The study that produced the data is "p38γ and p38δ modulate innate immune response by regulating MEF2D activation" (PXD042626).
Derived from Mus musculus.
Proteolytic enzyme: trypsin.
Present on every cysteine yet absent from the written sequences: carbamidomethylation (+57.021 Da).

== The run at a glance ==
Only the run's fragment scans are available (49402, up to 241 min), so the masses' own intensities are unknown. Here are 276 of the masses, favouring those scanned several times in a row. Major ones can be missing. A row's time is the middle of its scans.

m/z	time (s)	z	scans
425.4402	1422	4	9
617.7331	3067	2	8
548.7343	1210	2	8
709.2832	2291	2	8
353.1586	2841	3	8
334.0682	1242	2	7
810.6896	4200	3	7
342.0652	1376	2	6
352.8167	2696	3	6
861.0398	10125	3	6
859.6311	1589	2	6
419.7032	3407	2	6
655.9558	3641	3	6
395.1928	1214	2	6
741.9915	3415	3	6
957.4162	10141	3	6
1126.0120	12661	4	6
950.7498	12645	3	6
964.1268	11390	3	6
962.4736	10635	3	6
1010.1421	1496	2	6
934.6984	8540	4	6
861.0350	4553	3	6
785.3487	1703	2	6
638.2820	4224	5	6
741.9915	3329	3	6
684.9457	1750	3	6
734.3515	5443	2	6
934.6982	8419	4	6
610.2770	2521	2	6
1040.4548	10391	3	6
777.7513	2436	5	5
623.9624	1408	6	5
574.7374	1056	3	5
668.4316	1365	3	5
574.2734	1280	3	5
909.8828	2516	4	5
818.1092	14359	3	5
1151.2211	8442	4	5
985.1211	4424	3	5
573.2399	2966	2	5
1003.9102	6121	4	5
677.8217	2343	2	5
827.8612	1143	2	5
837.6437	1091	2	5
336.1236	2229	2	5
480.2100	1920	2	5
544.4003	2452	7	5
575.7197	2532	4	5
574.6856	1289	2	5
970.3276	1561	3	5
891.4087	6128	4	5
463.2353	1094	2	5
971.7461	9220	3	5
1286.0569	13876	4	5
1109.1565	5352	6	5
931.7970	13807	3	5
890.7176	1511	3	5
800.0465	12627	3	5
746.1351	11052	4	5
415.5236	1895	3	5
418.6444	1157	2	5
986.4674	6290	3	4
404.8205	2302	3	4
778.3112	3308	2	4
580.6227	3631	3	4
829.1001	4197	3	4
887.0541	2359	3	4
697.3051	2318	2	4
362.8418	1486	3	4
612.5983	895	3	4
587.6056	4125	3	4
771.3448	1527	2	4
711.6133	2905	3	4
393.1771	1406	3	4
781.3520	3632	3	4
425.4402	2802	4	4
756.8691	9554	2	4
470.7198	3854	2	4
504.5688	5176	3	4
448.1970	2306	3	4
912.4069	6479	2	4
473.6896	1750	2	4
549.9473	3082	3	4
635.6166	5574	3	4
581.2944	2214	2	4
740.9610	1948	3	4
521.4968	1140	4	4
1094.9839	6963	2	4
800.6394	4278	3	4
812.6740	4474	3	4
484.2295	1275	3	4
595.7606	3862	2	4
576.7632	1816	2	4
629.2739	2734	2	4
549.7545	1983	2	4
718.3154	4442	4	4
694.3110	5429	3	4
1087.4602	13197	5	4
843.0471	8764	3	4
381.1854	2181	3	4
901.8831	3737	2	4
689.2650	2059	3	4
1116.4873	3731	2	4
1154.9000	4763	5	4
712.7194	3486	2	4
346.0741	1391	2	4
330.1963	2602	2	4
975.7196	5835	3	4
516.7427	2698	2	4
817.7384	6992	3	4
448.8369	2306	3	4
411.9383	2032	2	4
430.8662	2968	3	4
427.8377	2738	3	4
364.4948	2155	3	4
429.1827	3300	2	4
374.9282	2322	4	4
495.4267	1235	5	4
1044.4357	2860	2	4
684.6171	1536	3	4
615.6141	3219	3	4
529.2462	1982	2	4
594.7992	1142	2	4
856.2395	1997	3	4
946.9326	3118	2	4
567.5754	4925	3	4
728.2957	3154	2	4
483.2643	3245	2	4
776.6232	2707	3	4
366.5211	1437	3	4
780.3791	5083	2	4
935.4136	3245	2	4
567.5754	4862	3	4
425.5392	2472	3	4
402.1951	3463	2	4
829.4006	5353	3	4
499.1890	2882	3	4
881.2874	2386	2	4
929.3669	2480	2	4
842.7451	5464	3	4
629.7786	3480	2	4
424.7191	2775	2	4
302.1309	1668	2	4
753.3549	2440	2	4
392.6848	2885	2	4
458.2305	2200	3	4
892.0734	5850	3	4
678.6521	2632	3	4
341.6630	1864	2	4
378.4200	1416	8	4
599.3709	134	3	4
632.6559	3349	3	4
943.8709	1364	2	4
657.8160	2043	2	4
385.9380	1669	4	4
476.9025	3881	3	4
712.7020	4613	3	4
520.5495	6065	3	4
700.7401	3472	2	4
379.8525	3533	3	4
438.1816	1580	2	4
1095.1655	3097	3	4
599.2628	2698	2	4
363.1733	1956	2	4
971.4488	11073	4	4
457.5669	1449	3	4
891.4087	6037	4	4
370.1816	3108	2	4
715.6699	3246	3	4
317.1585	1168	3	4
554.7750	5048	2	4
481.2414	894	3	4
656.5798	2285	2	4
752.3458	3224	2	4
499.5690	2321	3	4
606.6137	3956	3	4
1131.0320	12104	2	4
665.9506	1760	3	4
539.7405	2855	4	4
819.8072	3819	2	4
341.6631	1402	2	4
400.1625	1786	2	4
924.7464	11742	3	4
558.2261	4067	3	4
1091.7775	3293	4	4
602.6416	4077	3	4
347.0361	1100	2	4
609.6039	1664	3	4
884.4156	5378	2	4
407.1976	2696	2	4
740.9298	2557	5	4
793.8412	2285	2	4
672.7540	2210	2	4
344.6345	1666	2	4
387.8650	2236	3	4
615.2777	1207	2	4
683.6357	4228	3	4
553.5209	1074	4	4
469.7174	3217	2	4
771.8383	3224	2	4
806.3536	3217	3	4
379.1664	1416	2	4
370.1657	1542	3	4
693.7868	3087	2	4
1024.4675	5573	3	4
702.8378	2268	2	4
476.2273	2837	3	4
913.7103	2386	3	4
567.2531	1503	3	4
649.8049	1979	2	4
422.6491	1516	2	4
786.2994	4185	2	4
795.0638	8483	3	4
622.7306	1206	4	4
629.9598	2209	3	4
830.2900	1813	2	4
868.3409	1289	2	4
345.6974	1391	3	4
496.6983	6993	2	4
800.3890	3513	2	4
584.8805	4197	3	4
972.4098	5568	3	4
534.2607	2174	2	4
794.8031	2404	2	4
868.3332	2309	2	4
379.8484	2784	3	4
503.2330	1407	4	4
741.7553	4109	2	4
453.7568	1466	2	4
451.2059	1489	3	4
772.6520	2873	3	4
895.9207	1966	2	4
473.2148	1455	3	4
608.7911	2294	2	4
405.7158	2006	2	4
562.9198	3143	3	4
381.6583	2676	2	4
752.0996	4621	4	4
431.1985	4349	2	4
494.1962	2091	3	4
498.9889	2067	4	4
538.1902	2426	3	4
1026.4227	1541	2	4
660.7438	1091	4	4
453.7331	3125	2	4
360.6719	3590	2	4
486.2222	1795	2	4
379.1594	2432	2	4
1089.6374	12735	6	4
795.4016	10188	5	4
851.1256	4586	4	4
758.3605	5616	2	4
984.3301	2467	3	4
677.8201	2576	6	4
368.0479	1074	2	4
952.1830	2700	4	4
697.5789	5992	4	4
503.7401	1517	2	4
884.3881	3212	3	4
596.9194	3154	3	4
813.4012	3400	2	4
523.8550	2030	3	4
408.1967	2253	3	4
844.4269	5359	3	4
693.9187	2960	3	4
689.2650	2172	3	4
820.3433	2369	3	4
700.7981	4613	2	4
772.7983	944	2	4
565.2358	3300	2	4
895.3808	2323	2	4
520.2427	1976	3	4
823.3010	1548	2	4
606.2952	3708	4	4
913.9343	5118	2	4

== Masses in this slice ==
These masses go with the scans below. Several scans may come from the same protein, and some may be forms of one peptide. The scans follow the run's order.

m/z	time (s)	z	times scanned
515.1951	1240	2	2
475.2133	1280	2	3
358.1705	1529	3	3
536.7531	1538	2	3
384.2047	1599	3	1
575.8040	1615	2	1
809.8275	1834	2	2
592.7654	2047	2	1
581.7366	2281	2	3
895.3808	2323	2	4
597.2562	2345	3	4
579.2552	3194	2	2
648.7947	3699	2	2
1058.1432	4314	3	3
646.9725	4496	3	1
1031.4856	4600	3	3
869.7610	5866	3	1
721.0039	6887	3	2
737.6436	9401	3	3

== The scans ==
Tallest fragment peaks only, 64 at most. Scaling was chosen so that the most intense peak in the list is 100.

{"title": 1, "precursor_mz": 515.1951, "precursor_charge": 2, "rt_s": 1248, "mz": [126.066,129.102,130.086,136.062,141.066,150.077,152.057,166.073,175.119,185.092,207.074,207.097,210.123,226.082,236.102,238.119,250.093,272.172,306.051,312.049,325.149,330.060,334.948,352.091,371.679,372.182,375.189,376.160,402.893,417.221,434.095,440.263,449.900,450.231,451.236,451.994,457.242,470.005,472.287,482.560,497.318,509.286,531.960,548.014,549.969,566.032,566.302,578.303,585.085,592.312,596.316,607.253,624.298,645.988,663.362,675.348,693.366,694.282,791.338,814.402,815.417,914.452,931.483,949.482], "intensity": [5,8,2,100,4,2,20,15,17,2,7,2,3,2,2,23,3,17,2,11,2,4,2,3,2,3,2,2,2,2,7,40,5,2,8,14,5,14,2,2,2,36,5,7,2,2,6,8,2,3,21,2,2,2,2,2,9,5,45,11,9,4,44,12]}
Possible identities:
- S(+79.97)APSS(+79.97)PAPR (99%)
Source protein: DENN domain containing 4B (Dennd4b, A0A0R4J172)
Matched peaks:
b2-98 141.066
y1 175.119
b3-98 238.119
y2 272.172
b4-98 325.149
internal PSS(+79.97) 352.091
y4 440.263
y5-98 509.286
y6-98 596.316
y5 607.253
y7-98 693.366
y6 694.282
y7 791.338

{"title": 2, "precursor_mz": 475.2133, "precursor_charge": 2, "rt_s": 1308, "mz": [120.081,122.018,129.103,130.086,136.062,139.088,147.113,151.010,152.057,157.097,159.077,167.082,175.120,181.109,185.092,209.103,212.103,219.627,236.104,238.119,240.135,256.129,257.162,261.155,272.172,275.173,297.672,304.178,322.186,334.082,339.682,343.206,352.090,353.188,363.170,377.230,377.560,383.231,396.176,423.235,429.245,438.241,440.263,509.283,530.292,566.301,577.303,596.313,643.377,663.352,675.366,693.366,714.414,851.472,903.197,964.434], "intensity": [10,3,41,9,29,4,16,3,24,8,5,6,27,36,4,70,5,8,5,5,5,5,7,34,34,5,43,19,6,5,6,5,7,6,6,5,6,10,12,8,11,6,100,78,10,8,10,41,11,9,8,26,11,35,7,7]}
Relative to scan 1, this peptide measures about 79.96 Da lighter. Recurring here: that scan's y1, y2 and y4.
Possible identities:
- SAPSS(+79.97)PAPR (95%)
Source protein: DENN domain containing 4B (Dennd4b, A0A0R4J172)
Matched peaks:
b2 159.077
y1 175.120
b3-18 238.119
b3 256.129
y2 272.172
internal PSS(+79.97)-18 334.082
y3 343.206
internal PSS(+79.97) 352.090
y7^2+ 396.176
y4-17 423.235
y4 440.263
y5-98 509.283
y6-98 596.313
y7-98 693.366

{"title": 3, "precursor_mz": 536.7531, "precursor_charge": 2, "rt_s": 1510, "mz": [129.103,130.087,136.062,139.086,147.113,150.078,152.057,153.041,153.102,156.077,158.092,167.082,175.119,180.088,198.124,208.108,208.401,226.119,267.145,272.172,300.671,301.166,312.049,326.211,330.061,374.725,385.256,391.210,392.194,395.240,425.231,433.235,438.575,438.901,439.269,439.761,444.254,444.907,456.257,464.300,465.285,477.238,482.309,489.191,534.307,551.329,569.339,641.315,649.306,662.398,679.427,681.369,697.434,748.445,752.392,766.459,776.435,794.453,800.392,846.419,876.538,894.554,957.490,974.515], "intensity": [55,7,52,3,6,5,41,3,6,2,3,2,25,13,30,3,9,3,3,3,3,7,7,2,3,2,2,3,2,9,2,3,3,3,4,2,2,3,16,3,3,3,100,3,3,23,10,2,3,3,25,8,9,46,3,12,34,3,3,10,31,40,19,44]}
Possible identities:
- KS(+79.97)KS(+79.97)PPLR (99%)
Source protein: Serine/threonine-protein kinase PRP4 homolog (Prp4k, Q61136)
Matched peaks:
y1-17 158.092
y1 175.119
b2-98 198.124
y3 385.256
y4-18 464.300
y4-17 465.285
y4 482.309
y5-98 551.329
y5 649.306
y6-98 679.427
b7-98 800.392
y7-98 846.419

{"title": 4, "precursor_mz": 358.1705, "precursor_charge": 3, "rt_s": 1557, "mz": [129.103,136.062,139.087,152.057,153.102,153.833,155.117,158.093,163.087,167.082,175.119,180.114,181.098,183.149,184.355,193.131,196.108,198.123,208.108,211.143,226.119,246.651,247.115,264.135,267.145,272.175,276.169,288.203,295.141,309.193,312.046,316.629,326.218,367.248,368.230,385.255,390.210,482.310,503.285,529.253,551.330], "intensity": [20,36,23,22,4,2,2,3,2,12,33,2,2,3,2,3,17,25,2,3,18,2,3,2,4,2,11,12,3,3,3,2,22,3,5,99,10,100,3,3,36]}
The same neutral mass as scan 3, at another charge. The peaks in common include scan 3's y1, y3 and y4.
Possible identities:
- KS(+79.97)KS(+79.97)PPLR (99%)
Source protein: Serine/threonine-protein kinase PRP4 homolog (Prp4k, Q61136)
Matched peaks:
y1-17 158.093
y1 175.119
internal PL-28 183.149
y3^2+ 193.131
b2-98 198.123
internal PL 211.143
b4-98^2+ 247.115
y5-98^2+ 276.169
y2 288.203
b3-98 326.218
y3-18 367.248
y3-17 368.230
y3 385.255
y4 482.310
y5-98 551.330

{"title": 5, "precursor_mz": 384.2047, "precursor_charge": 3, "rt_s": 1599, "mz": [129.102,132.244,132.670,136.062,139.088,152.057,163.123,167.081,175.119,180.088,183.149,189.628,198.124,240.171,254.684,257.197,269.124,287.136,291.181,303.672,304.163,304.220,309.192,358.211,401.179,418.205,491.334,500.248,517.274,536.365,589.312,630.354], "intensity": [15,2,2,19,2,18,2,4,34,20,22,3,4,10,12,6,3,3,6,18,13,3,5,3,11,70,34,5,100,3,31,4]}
Possible identities:
- KKS(+79.97)PIVNER (99%)
Source protein: Serine/threonine-protein kinase PRP4 homolog (Prp4k, Q61136)
Matched peaks:
b2^2+ 129.102
y1 175.119
b2-17 240.171
b2 257.197
y2-17 287.136
y2 304.163
y3-17 401.179
y3 418.205
y4-17 500.248
y4 517.274
y5 630.354

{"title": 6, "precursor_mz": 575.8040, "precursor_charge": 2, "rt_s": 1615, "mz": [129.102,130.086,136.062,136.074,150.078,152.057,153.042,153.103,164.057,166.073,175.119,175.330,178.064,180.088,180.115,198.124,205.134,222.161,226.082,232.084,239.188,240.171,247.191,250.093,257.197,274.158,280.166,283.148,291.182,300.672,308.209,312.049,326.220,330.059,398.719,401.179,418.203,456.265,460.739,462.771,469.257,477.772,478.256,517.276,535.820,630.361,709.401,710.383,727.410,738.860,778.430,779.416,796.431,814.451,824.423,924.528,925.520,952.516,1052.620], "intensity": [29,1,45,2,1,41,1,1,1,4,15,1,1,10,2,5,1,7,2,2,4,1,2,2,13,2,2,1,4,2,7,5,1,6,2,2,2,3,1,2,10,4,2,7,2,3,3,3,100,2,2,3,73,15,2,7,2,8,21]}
Same neutral mass as scan 5, at another charge and at about the same time. Recurring here: that scan's b2, y1, y3, y4 and y5.
Possible identities:
- KKS(+79.97)PIVNER (99%)
Source protein: Serine/threonine-protein kinase PRP4 homolog (Prp4k, Q61136)
Matched peaks:
y1 175.119
b2-18 239.188
b2-17 240.171
b2 257.197
b3-98 326.220
y7-98^2+ 398.719
y3-17 401.179
y3 418.203
y8-98^2+ 462.771
y4 517.276
y5 630.361
y6-18 709.401
y6-17 710.383
y6 727.410
y7-98 796.431
y8-98 924.528

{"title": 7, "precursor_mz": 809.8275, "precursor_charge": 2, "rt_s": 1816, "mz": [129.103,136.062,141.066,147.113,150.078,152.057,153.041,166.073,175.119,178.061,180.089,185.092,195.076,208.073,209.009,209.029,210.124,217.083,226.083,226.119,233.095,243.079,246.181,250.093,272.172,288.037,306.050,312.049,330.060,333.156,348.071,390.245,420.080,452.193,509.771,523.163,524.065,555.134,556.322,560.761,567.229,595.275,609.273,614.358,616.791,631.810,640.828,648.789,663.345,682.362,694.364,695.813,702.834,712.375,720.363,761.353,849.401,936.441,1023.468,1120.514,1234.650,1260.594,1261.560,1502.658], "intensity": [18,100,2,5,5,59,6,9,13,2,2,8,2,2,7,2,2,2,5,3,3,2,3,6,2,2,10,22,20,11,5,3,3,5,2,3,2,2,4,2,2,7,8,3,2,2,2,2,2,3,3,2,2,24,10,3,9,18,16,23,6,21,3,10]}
Possible identities:
- EMAS(+79.97)PSSESNESKR (99%)
Source protein: SEC23-interacting protein (Sec23ip, Q6NZC7)
Matched peaks:
y1 175.119
a2 233.095
b2-18 243.079
y3 390.245
y10^2+ 560.761
y11-98^2+ 595.275
y6 720.363
y7 849.401
y8 936.441
y9 1023.468
y10 1120.514
y12-98 1260.594

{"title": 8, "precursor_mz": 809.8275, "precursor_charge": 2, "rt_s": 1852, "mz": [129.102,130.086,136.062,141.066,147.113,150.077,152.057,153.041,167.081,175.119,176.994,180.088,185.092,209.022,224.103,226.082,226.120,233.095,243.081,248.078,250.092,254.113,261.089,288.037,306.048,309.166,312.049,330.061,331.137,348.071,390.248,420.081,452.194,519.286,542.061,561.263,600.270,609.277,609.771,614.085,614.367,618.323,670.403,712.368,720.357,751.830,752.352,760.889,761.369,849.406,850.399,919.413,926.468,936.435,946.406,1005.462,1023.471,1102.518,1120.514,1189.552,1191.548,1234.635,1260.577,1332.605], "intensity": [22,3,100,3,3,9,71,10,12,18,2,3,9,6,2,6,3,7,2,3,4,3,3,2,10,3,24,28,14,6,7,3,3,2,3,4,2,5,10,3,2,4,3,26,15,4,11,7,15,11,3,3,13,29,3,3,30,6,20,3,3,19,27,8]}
The same precursor as scan 7. Shared peaks include scan 7's y1, y3, y6, y7, y8, y9 and y10.
Possible identities:
- EMAS(+79.97)PSSESNESKR (99%)
Source protein: SEC23-interacting protein (Sec23ip, Q6NZC7)
Matched peaks:
y1 175.119
a2 233.095
b2-18 243.081
b2 261.089
y3 390.248
y4 519.286
y6 720.357
y7 849.406
y8-17 919.413
y8 936.435
y9-18 1005.462
y9 1023.471
y10-18 1102.518
y10 1120.514
y11-98 1189.552
y12-98 1260.577

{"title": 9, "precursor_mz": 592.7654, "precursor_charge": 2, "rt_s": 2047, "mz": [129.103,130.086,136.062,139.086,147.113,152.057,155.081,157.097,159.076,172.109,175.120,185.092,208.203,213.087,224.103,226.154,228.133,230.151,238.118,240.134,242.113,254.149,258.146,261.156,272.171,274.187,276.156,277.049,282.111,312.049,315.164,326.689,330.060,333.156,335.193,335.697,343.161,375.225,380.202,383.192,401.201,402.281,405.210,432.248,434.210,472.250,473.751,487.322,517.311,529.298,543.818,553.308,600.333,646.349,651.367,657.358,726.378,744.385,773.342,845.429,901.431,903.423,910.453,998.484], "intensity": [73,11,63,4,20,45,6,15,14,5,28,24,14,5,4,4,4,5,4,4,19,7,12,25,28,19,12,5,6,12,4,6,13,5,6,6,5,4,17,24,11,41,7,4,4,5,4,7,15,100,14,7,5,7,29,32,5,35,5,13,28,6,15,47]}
Possible identities:
- SAT(+79.97)TSGAPGVEK (90%)
- S(+79.97)ATTSGAPGVEK (10%)
These differ only in where the modification sits.
Source protein: Ral GTPase-activating protein subunit alpha-2 (Ralgapa2, A3KGS3)
Matched peaks (top candidate):
y1-18 129.103
y1-17 130.086
y1 147.113
b2 159.076
b3-98 242.113
internal PGV 254.149
y2-18 258.146
y2 276.156
b4-98 343.161
y3 375.225
internal PGVE 383.192
y4 432.248
y5 529.298
y6 600.333
y7 657.358
y8-18 726.378
y8 744.385
y9 845.429

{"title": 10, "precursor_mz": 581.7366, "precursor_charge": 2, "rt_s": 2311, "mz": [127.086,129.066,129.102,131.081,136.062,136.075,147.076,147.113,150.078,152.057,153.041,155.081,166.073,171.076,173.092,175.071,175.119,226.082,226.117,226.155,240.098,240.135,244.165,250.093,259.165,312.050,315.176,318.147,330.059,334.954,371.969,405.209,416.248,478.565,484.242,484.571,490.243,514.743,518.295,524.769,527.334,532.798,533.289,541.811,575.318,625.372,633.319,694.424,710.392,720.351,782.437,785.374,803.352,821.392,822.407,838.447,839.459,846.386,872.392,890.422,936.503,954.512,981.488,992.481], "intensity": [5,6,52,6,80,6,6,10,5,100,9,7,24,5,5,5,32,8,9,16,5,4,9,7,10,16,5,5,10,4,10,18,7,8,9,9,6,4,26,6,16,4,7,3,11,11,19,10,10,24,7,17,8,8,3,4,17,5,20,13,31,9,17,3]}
Possible identities:
- SSS(+79.97)TSDITER (90%)
Source protein: Ral GTPase-activating protein subunit alpha-2 (Ralgapa2, A3KGS3)
Matched peaks:
a2 147.076
b2 175.071
y1 175.119
y3 405.209
y4 518.295
y5 633.319
y6 720.351
y7 821.392
y8-98 890.422

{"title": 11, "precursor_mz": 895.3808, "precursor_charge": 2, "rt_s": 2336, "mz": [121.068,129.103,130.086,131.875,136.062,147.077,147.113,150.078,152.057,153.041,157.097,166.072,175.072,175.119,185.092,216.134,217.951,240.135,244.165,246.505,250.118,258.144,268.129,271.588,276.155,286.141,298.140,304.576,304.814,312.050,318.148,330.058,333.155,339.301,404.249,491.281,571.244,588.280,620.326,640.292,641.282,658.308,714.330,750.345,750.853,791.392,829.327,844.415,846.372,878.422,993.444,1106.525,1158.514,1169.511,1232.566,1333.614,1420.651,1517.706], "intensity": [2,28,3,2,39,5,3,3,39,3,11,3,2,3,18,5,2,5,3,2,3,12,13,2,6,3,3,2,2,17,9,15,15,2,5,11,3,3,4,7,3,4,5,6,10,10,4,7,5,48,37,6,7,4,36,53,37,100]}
Possible identities:
- SSPSTGS(+79.97)LDSGNESKEK (98%)
Source protein: Arf-GAP with coiled-coil, ANK repeat and PH domain-containing protein 2 (Acap2, Q6ZQK5)
Matched peaks:
y1-18 129.103
y1-17 130.086
a2 147.077
y1 147.113
internal SP-28 157.097
b2 175.072
internal SP 185.092
internal SK 216.134
y2-18 258.144
internal PST-18 268.129
y2 276.155
internal PST 286.141
y3 404.249
y4 491.281
y11-98^2+ 588.280
y5 620.326
y7 791.392
y8 878.422
y9 993.444
y10 1106.525
y12-98 1232.566
y13-98 1333.614
y14-98 1420.651
y15-98 1517.706

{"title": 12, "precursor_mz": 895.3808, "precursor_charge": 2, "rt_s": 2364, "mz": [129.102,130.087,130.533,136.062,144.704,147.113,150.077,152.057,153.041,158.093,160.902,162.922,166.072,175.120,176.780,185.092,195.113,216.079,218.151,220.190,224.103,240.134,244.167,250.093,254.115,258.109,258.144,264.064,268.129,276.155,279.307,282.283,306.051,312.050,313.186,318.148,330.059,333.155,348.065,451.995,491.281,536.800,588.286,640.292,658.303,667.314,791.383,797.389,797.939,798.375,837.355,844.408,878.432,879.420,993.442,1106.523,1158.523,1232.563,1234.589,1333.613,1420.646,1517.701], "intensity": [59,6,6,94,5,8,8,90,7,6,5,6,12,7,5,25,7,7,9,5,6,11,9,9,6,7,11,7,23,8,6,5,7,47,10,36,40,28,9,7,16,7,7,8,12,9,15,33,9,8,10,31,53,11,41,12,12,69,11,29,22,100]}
The same precursor as scan 11 and at about the same time. The peaks in common include that scan's y1, y2, y4, y7, y8, y9 and y10.
Possible identities:
- SSPSTGS(+79.97)LDSGNESKEK (95%)
- SSPST(+79.97)GSLDSGNESKEK (5%)
These differ only in where the modification sits.
Source protein: Arf-GAP with coiled-coil, ANK repeat and PH domain-containing protein 2 (Acap2, Q6ZQK5)
Matched peaks (top candidate):
y1-18 129.102
y1-17 130.087
y1 147.113
b3-18 254.115
y2-18 258.144
y2 276.155
y4 491.281
y11-98^2+ 588.286
y13-98^2+ 667.314
y7 791.383
y8 878.432
y9 993.442
y10 1106.523
y12-98 1232.563
y13-98 1333.613
y14-98 1420.646
y15-98 1517.701

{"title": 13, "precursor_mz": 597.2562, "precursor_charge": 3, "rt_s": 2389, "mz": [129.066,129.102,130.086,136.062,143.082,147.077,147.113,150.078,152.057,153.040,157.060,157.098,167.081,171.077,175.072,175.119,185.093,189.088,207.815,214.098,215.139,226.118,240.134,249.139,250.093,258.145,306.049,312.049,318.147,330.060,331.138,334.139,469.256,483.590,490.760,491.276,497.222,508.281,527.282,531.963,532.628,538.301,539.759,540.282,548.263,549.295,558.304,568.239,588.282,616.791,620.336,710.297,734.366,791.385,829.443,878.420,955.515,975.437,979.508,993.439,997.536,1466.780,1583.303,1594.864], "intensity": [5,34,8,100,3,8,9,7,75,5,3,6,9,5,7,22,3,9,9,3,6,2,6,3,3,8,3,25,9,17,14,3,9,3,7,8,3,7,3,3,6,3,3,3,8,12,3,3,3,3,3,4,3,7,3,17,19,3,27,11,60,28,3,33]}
The same neutral mass as scan 11, at another charge. The peaks in common include scan 11's b2, y1, y4, y5, y7, y8 and y9.
Possible identities:
- SSPSTGS(+79.97)LDSGNESKEK (85%)
Source protein: Arf-GAP with coiled-coil, ANK repeat and PH domain-containing protein 2 (Acap2, Q6ZQK5)
Matched peaks:
y1-18 129.102
y1-17 130.086
a2 147.077
y1 147.113
b2-18 157.060
b2 175.072
y2-18 258.145
y4 491.276
y9^2+ 497.222
y16^3+ 568.239
y11-98^2+ 588.282
y12-98^2+ 616.791
y5 620.336
y6 734.366
y7 791.385
y8 878.420
y9-18 975.437
y9 993.439

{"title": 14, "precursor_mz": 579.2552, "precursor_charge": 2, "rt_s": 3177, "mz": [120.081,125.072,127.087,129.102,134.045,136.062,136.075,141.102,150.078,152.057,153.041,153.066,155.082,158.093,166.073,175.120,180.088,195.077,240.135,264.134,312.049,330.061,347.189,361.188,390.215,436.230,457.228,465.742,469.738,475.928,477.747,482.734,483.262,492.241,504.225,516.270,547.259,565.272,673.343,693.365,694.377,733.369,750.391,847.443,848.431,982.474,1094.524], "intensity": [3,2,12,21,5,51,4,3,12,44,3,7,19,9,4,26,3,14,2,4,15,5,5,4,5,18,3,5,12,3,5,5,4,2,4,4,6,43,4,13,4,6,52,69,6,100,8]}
Possible identities:
- (+42.01)-ST(+79.97)PGKENFR (90%)
- (+42.01)-S(+79.97)TPGKENFR (5%)
These differ only in where the modification sits.
Source protein: Importin subunit alpha-5 (Kpna1, Q60960)
Matched peaks (top candidate):
imm F 120.081
y1-17 158.093
y1 175.120
y5^2+ 347.189
y3 436.230
y8-98^2+ 465.742
y4-18 547.259
y4 565.272
y5 693.365
y6-17 733.369
y6 750.391
y7 847.443

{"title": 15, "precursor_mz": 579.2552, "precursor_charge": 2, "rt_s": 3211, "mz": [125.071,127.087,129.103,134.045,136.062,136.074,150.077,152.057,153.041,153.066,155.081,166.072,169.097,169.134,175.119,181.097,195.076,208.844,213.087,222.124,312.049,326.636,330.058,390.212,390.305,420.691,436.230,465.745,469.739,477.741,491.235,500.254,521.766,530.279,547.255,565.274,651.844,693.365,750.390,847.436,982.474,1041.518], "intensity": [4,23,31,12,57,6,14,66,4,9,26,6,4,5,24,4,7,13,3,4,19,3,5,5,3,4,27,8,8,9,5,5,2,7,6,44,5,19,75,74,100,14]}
The same precursor as scan 14. The peaks in common include that scan's y1, y3, y4, y5, y6 and y7.
Possible identities:
- (+42.01)-ST(+79.97)PGKENFR (90%)
- (+42.01)-S(+79.97)TPGKENFR (5%)
These differ only in where the modification sits.
Source protein: Importin subunit alpha-5 (Kpna1, Q60960)
Matched peaks (top candidate):
y1 175.119
b2-98 213.087
y3 436.230
y8-98^2+ 465.745
y4-18 547.255
y4 565.274
y5 693.365
y6 750.390
y7 847.436

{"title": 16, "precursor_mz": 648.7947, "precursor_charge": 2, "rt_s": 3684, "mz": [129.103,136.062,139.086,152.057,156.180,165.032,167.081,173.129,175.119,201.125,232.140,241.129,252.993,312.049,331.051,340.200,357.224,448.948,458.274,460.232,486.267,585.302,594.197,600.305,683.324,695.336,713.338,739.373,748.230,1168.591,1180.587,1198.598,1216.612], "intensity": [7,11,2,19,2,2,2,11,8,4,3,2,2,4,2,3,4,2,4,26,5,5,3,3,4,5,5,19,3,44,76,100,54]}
Possible identities:
- SLREPSS(+79.97)PMGR (90%)
- SLREPS(+79.97)SPMGR (10%)
These differ only in where the modification sits.
Source protein: DENN domain containing 4B (Dennd4b, A0A0R4J172)
Matched peaks (top candidate):
a2 173.129
y1 175.119
b2 201.125
y2 232.140
b3-17 340.200
b3 357.224
a4 458.274
y4 460.232
b4 486.267
y7-98 713.338
b7-98 739.373

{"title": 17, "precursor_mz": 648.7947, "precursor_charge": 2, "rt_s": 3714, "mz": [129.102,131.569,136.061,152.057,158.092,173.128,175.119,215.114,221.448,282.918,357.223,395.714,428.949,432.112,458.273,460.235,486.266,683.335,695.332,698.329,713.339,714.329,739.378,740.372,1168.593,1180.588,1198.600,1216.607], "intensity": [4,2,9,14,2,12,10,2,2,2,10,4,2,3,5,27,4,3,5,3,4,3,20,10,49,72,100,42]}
The same precursor as scan 16 and at about the same time. The peaks in common include that scan's b3, b4, y1 and y4.
Possible identities:
- SLREPSS(+79.97)PMGR (80%)
- SLREPS(+79.97)SPMGR (10%)
These differ only in where the modification sits.
Source protein: DENN domain containing 4B (Dennd4b, A0A0R4J172)
Matched peaks (top candidate):
y1-17 158.092
a2 173.128
y1 175.119
y2-17 215.114
b3 357.223
a4 458.273
y4 460.235
b4 486.266
y7-98 713.339
b7-98 739.378

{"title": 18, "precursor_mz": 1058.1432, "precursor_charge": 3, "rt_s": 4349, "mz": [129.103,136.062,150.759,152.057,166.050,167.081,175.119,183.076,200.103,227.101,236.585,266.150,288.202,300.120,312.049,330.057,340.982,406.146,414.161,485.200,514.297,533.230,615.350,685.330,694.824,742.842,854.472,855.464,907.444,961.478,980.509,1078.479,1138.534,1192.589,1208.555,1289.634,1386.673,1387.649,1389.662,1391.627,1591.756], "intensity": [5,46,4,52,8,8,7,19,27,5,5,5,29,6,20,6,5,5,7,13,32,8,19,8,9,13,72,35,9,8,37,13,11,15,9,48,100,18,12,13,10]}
Possible identities:
- AQPSDNAPEKGNKS(+79.97)PSPPPDGS(+79.97)PAATPEIR (50%)
- AQPSDNAPEKGNKSPS(+79.97)PPPDGS(+79.97)PAATPEIR (30%)
- AQPS(+79.97)DNAPEKGNKSPSPPPDGS(+79.97)PAATPEIR (10%)
These differ only in where the modification sits.
Source protein: Myc box-dependent-interacting protein 1 (Bin1, O08539)
Matched peaks (top candidate):
y1 175.119
b2-17 183.076
b2 200.103
internal PE 227.101
y2 288.202
internal PSD 300.120
internal PSDN 414.161
internal PSDNA 485.200
y4 514.297
y5 615.350
y14^2+ 742.842
y8 854.472
y10-98 980.509
y12-98 1192.589

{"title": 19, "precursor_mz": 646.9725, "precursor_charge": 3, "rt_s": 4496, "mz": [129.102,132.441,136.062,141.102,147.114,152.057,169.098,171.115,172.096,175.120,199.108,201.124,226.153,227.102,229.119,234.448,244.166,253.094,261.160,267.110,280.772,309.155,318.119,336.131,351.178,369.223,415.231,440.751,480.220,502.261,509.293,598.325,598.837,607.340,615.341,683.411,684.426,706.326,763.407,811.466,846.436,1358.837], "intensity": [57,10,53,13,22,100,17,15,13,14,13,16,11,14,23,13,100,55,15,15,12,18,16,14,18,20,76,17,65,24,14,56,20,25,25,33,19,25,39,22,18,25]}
Possible identities:
- VNHEPEPASGAS(+79.97)PGATIPK (85%)
Source protein: Myc box-dependent-interacting protein 1 (Bin1, O08539)
Matched peaks:
y1-18 129.102
y1 147.114
y2 244.166
b3 351.178
y10-98^2+ 440.751
b4 480.220
y7 683.411
b6 706.326

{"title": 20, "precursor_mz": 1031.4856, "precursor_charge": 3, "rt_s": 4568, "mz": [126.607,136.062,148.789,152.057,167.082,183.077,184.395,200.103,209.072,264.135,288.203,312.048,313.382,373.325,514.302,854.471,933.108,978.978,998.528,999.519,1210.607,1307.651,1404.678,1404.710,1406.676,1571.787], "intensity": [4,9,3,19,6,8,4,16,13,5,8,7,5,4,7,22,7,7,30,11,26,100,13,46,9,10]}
Possible identities:
- AQPSDNAPEKGNKSPS(+79.97)PPPDGSPAATPEIR (45%)
- AQPSDNAPEKGNKS(+79.97)PSPPPDGSPAATPEIR (45%)
These differ only in where the modification sits.
Source protein: Myc box-dependent-interacting protein 1 (Bin1, O08539)
Matched peaks (top candidate):
b2-17 183.077
b2 200.103
y2 288.203
y4 514.302
y8 854.471
y10 998.528
y12 1210.607
y13 1307.651
y14 1404.710
b14-18 1406.676

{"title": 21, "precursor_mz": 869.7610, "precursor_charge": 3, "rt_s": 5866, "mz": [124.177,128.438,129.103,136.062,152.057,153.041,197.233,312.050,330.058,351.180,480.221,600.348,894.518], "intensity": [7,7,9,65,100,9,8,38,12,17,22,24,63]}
Possible identities:
- VNHEPEPASGASPGATIPKS(+79.97)PSQLR (60%)
Source protein: Myc box-dependent-interacting protein 1 (Bin1, O08539), if the peptide is right
Matched peaks:
b3 351.180
b4 480.221
y5 600.348
y8-98 894.518

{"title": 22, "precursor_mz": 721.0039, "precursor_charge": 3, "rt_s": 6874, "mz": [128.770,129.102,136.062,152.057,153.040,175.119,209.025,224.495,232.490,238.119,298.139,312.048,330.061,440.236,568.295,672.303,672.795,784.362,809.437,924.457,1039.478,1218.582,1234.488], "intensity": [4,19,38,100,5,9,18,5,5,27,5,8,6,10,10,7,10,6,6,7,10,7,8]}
Possible identities:
- SSS(+79.97)PAELELKDDLQQAHGR (55%)
- SS(+79.97)SPAELELKDDLQQAHGR (15%)
- S(+79.97)SSPAELELKDDLQQAHGR (15%)
These differ only in where the modification sits.
Source protein: Ral GTPase-activating protein subunit alpha-2 (Ralgapa2, A3KGS3)
Matched peaks (top candidate):
y1 175.119
y4 440.236
y5 568.295
y7 809.437
y8 924.457

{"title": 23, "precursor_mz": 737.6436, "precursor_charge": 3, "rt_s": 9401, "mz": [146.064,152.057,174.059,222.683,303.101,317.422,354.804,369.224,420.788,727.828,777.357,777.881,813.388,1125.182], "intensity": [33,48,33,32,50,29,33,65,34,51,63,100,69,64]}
Possible identities:
- (+42.01)-MEADAVS(+79.97)EAEAMAEERPPR (90%)
Source protein: DENN domain containing 4B (Dennd4b, A0A0R4J172)
Matched peaks:
a1 146.064
b1 174.059
b2 303.101
y3 369.224
y13-98^2+ 727.828
y14-98^2+ 777.357

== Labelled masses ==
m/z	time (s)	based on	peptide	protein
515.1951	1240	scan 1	S(+79.97)APSS(+79.97)PAPR	Dennd4b
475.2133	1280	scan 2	SAPSS(+79.97)PAPR	Dennd4b
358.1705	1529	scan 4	KS(+79.97)KS(+79.97)PPLR	Prp4k
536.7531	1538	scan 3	KS(+79.97)KS(+79.97)PPLR	Prp4k
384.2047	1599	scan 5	KKS(+79.97)PIVNER	Prp4k
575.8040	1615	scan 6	KKS(+79.97)PIVNER	Prp4k
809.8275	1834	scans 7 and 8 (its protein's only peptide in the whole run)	EMAS(+79.97)PSSESNESKR	Sec23ip (rests on one peptide)
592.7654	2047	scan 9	SAT(+79.97)TSGAPGVEK (site uncertain)	Ralgapa2
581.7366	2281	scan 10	SSS(+79.97)TSDITER	Ralgapa2
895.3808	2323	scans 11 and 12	SSPSTGS(+79.97)LDSGNESKEK	Acap2
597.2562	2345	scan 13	SSPSTGS(+79.97)LDSGNESKEK	Acap2
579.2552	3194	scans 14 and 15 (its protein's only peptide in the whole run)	(+42.01)-ST(+79.97)PGKENFR (site uncertain)	Kpna1 (rests on one peptide)
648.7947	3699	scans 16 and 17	SLREPSS(+79.97)PMGR (site uncertain)	Dennd4b
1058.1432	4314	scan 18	AQPSDNAPEKGNKS(+79.97)PSPPPDGS(+79.97)PAATPEIR (site uncertain)	Bin1
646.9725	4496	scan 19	VNHEPEPASGAS(+79.97)PGATIPK	Bin1
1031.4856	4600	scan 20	AQPSDNAPEKGNKSPS(+79.97)PPPDGSPAATPEIR (site uncertain)	Bin1
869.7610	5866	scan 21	VNHEPEPASGASPGATIPKS(+79.97)PSQLR (uncertain)	Bin1, if the peptide is right
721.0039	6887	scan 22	SSS(+79.97)PAELELKDDLQQAHGR (site uncertain)	Ralgapa2
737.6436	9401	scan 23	(+42.01)-MEADAVS(+79.97)EAEAMAEERPPR	Dennd4b

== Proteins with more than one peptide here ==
- Scans 1, 2, 16, 17 and 23: 3 peptides of DENN domain containing 4B (Dennd4b, A0A0R4J172). These scans cover residues 1-19, 743-751 and 956-966 of its 1510 residues.
- Scans 3, 4, 5 and 6: 2 peptides of Serine/threonine-protein kinase PRP4 homolog (Prp4k, Q61136). These scans cover residues 239-246 and 276-284 of its 1007 residues.
- Scans 9, 10 and 22: 3 peptides of Ral GTPase-activating protein subunit alpha-2 (Ralgapa2, A3KGS3). These scans cover residues 713-724, 763-772 and 818-836 of its 1872 residues.
- Scans 18, 19 and 20: 2 peptides of Myc box-dependent-interacting protein 1 (Bin1, O08539). These scans cover residues 283-331 of its 588 residues. Scan 21 may belong here too.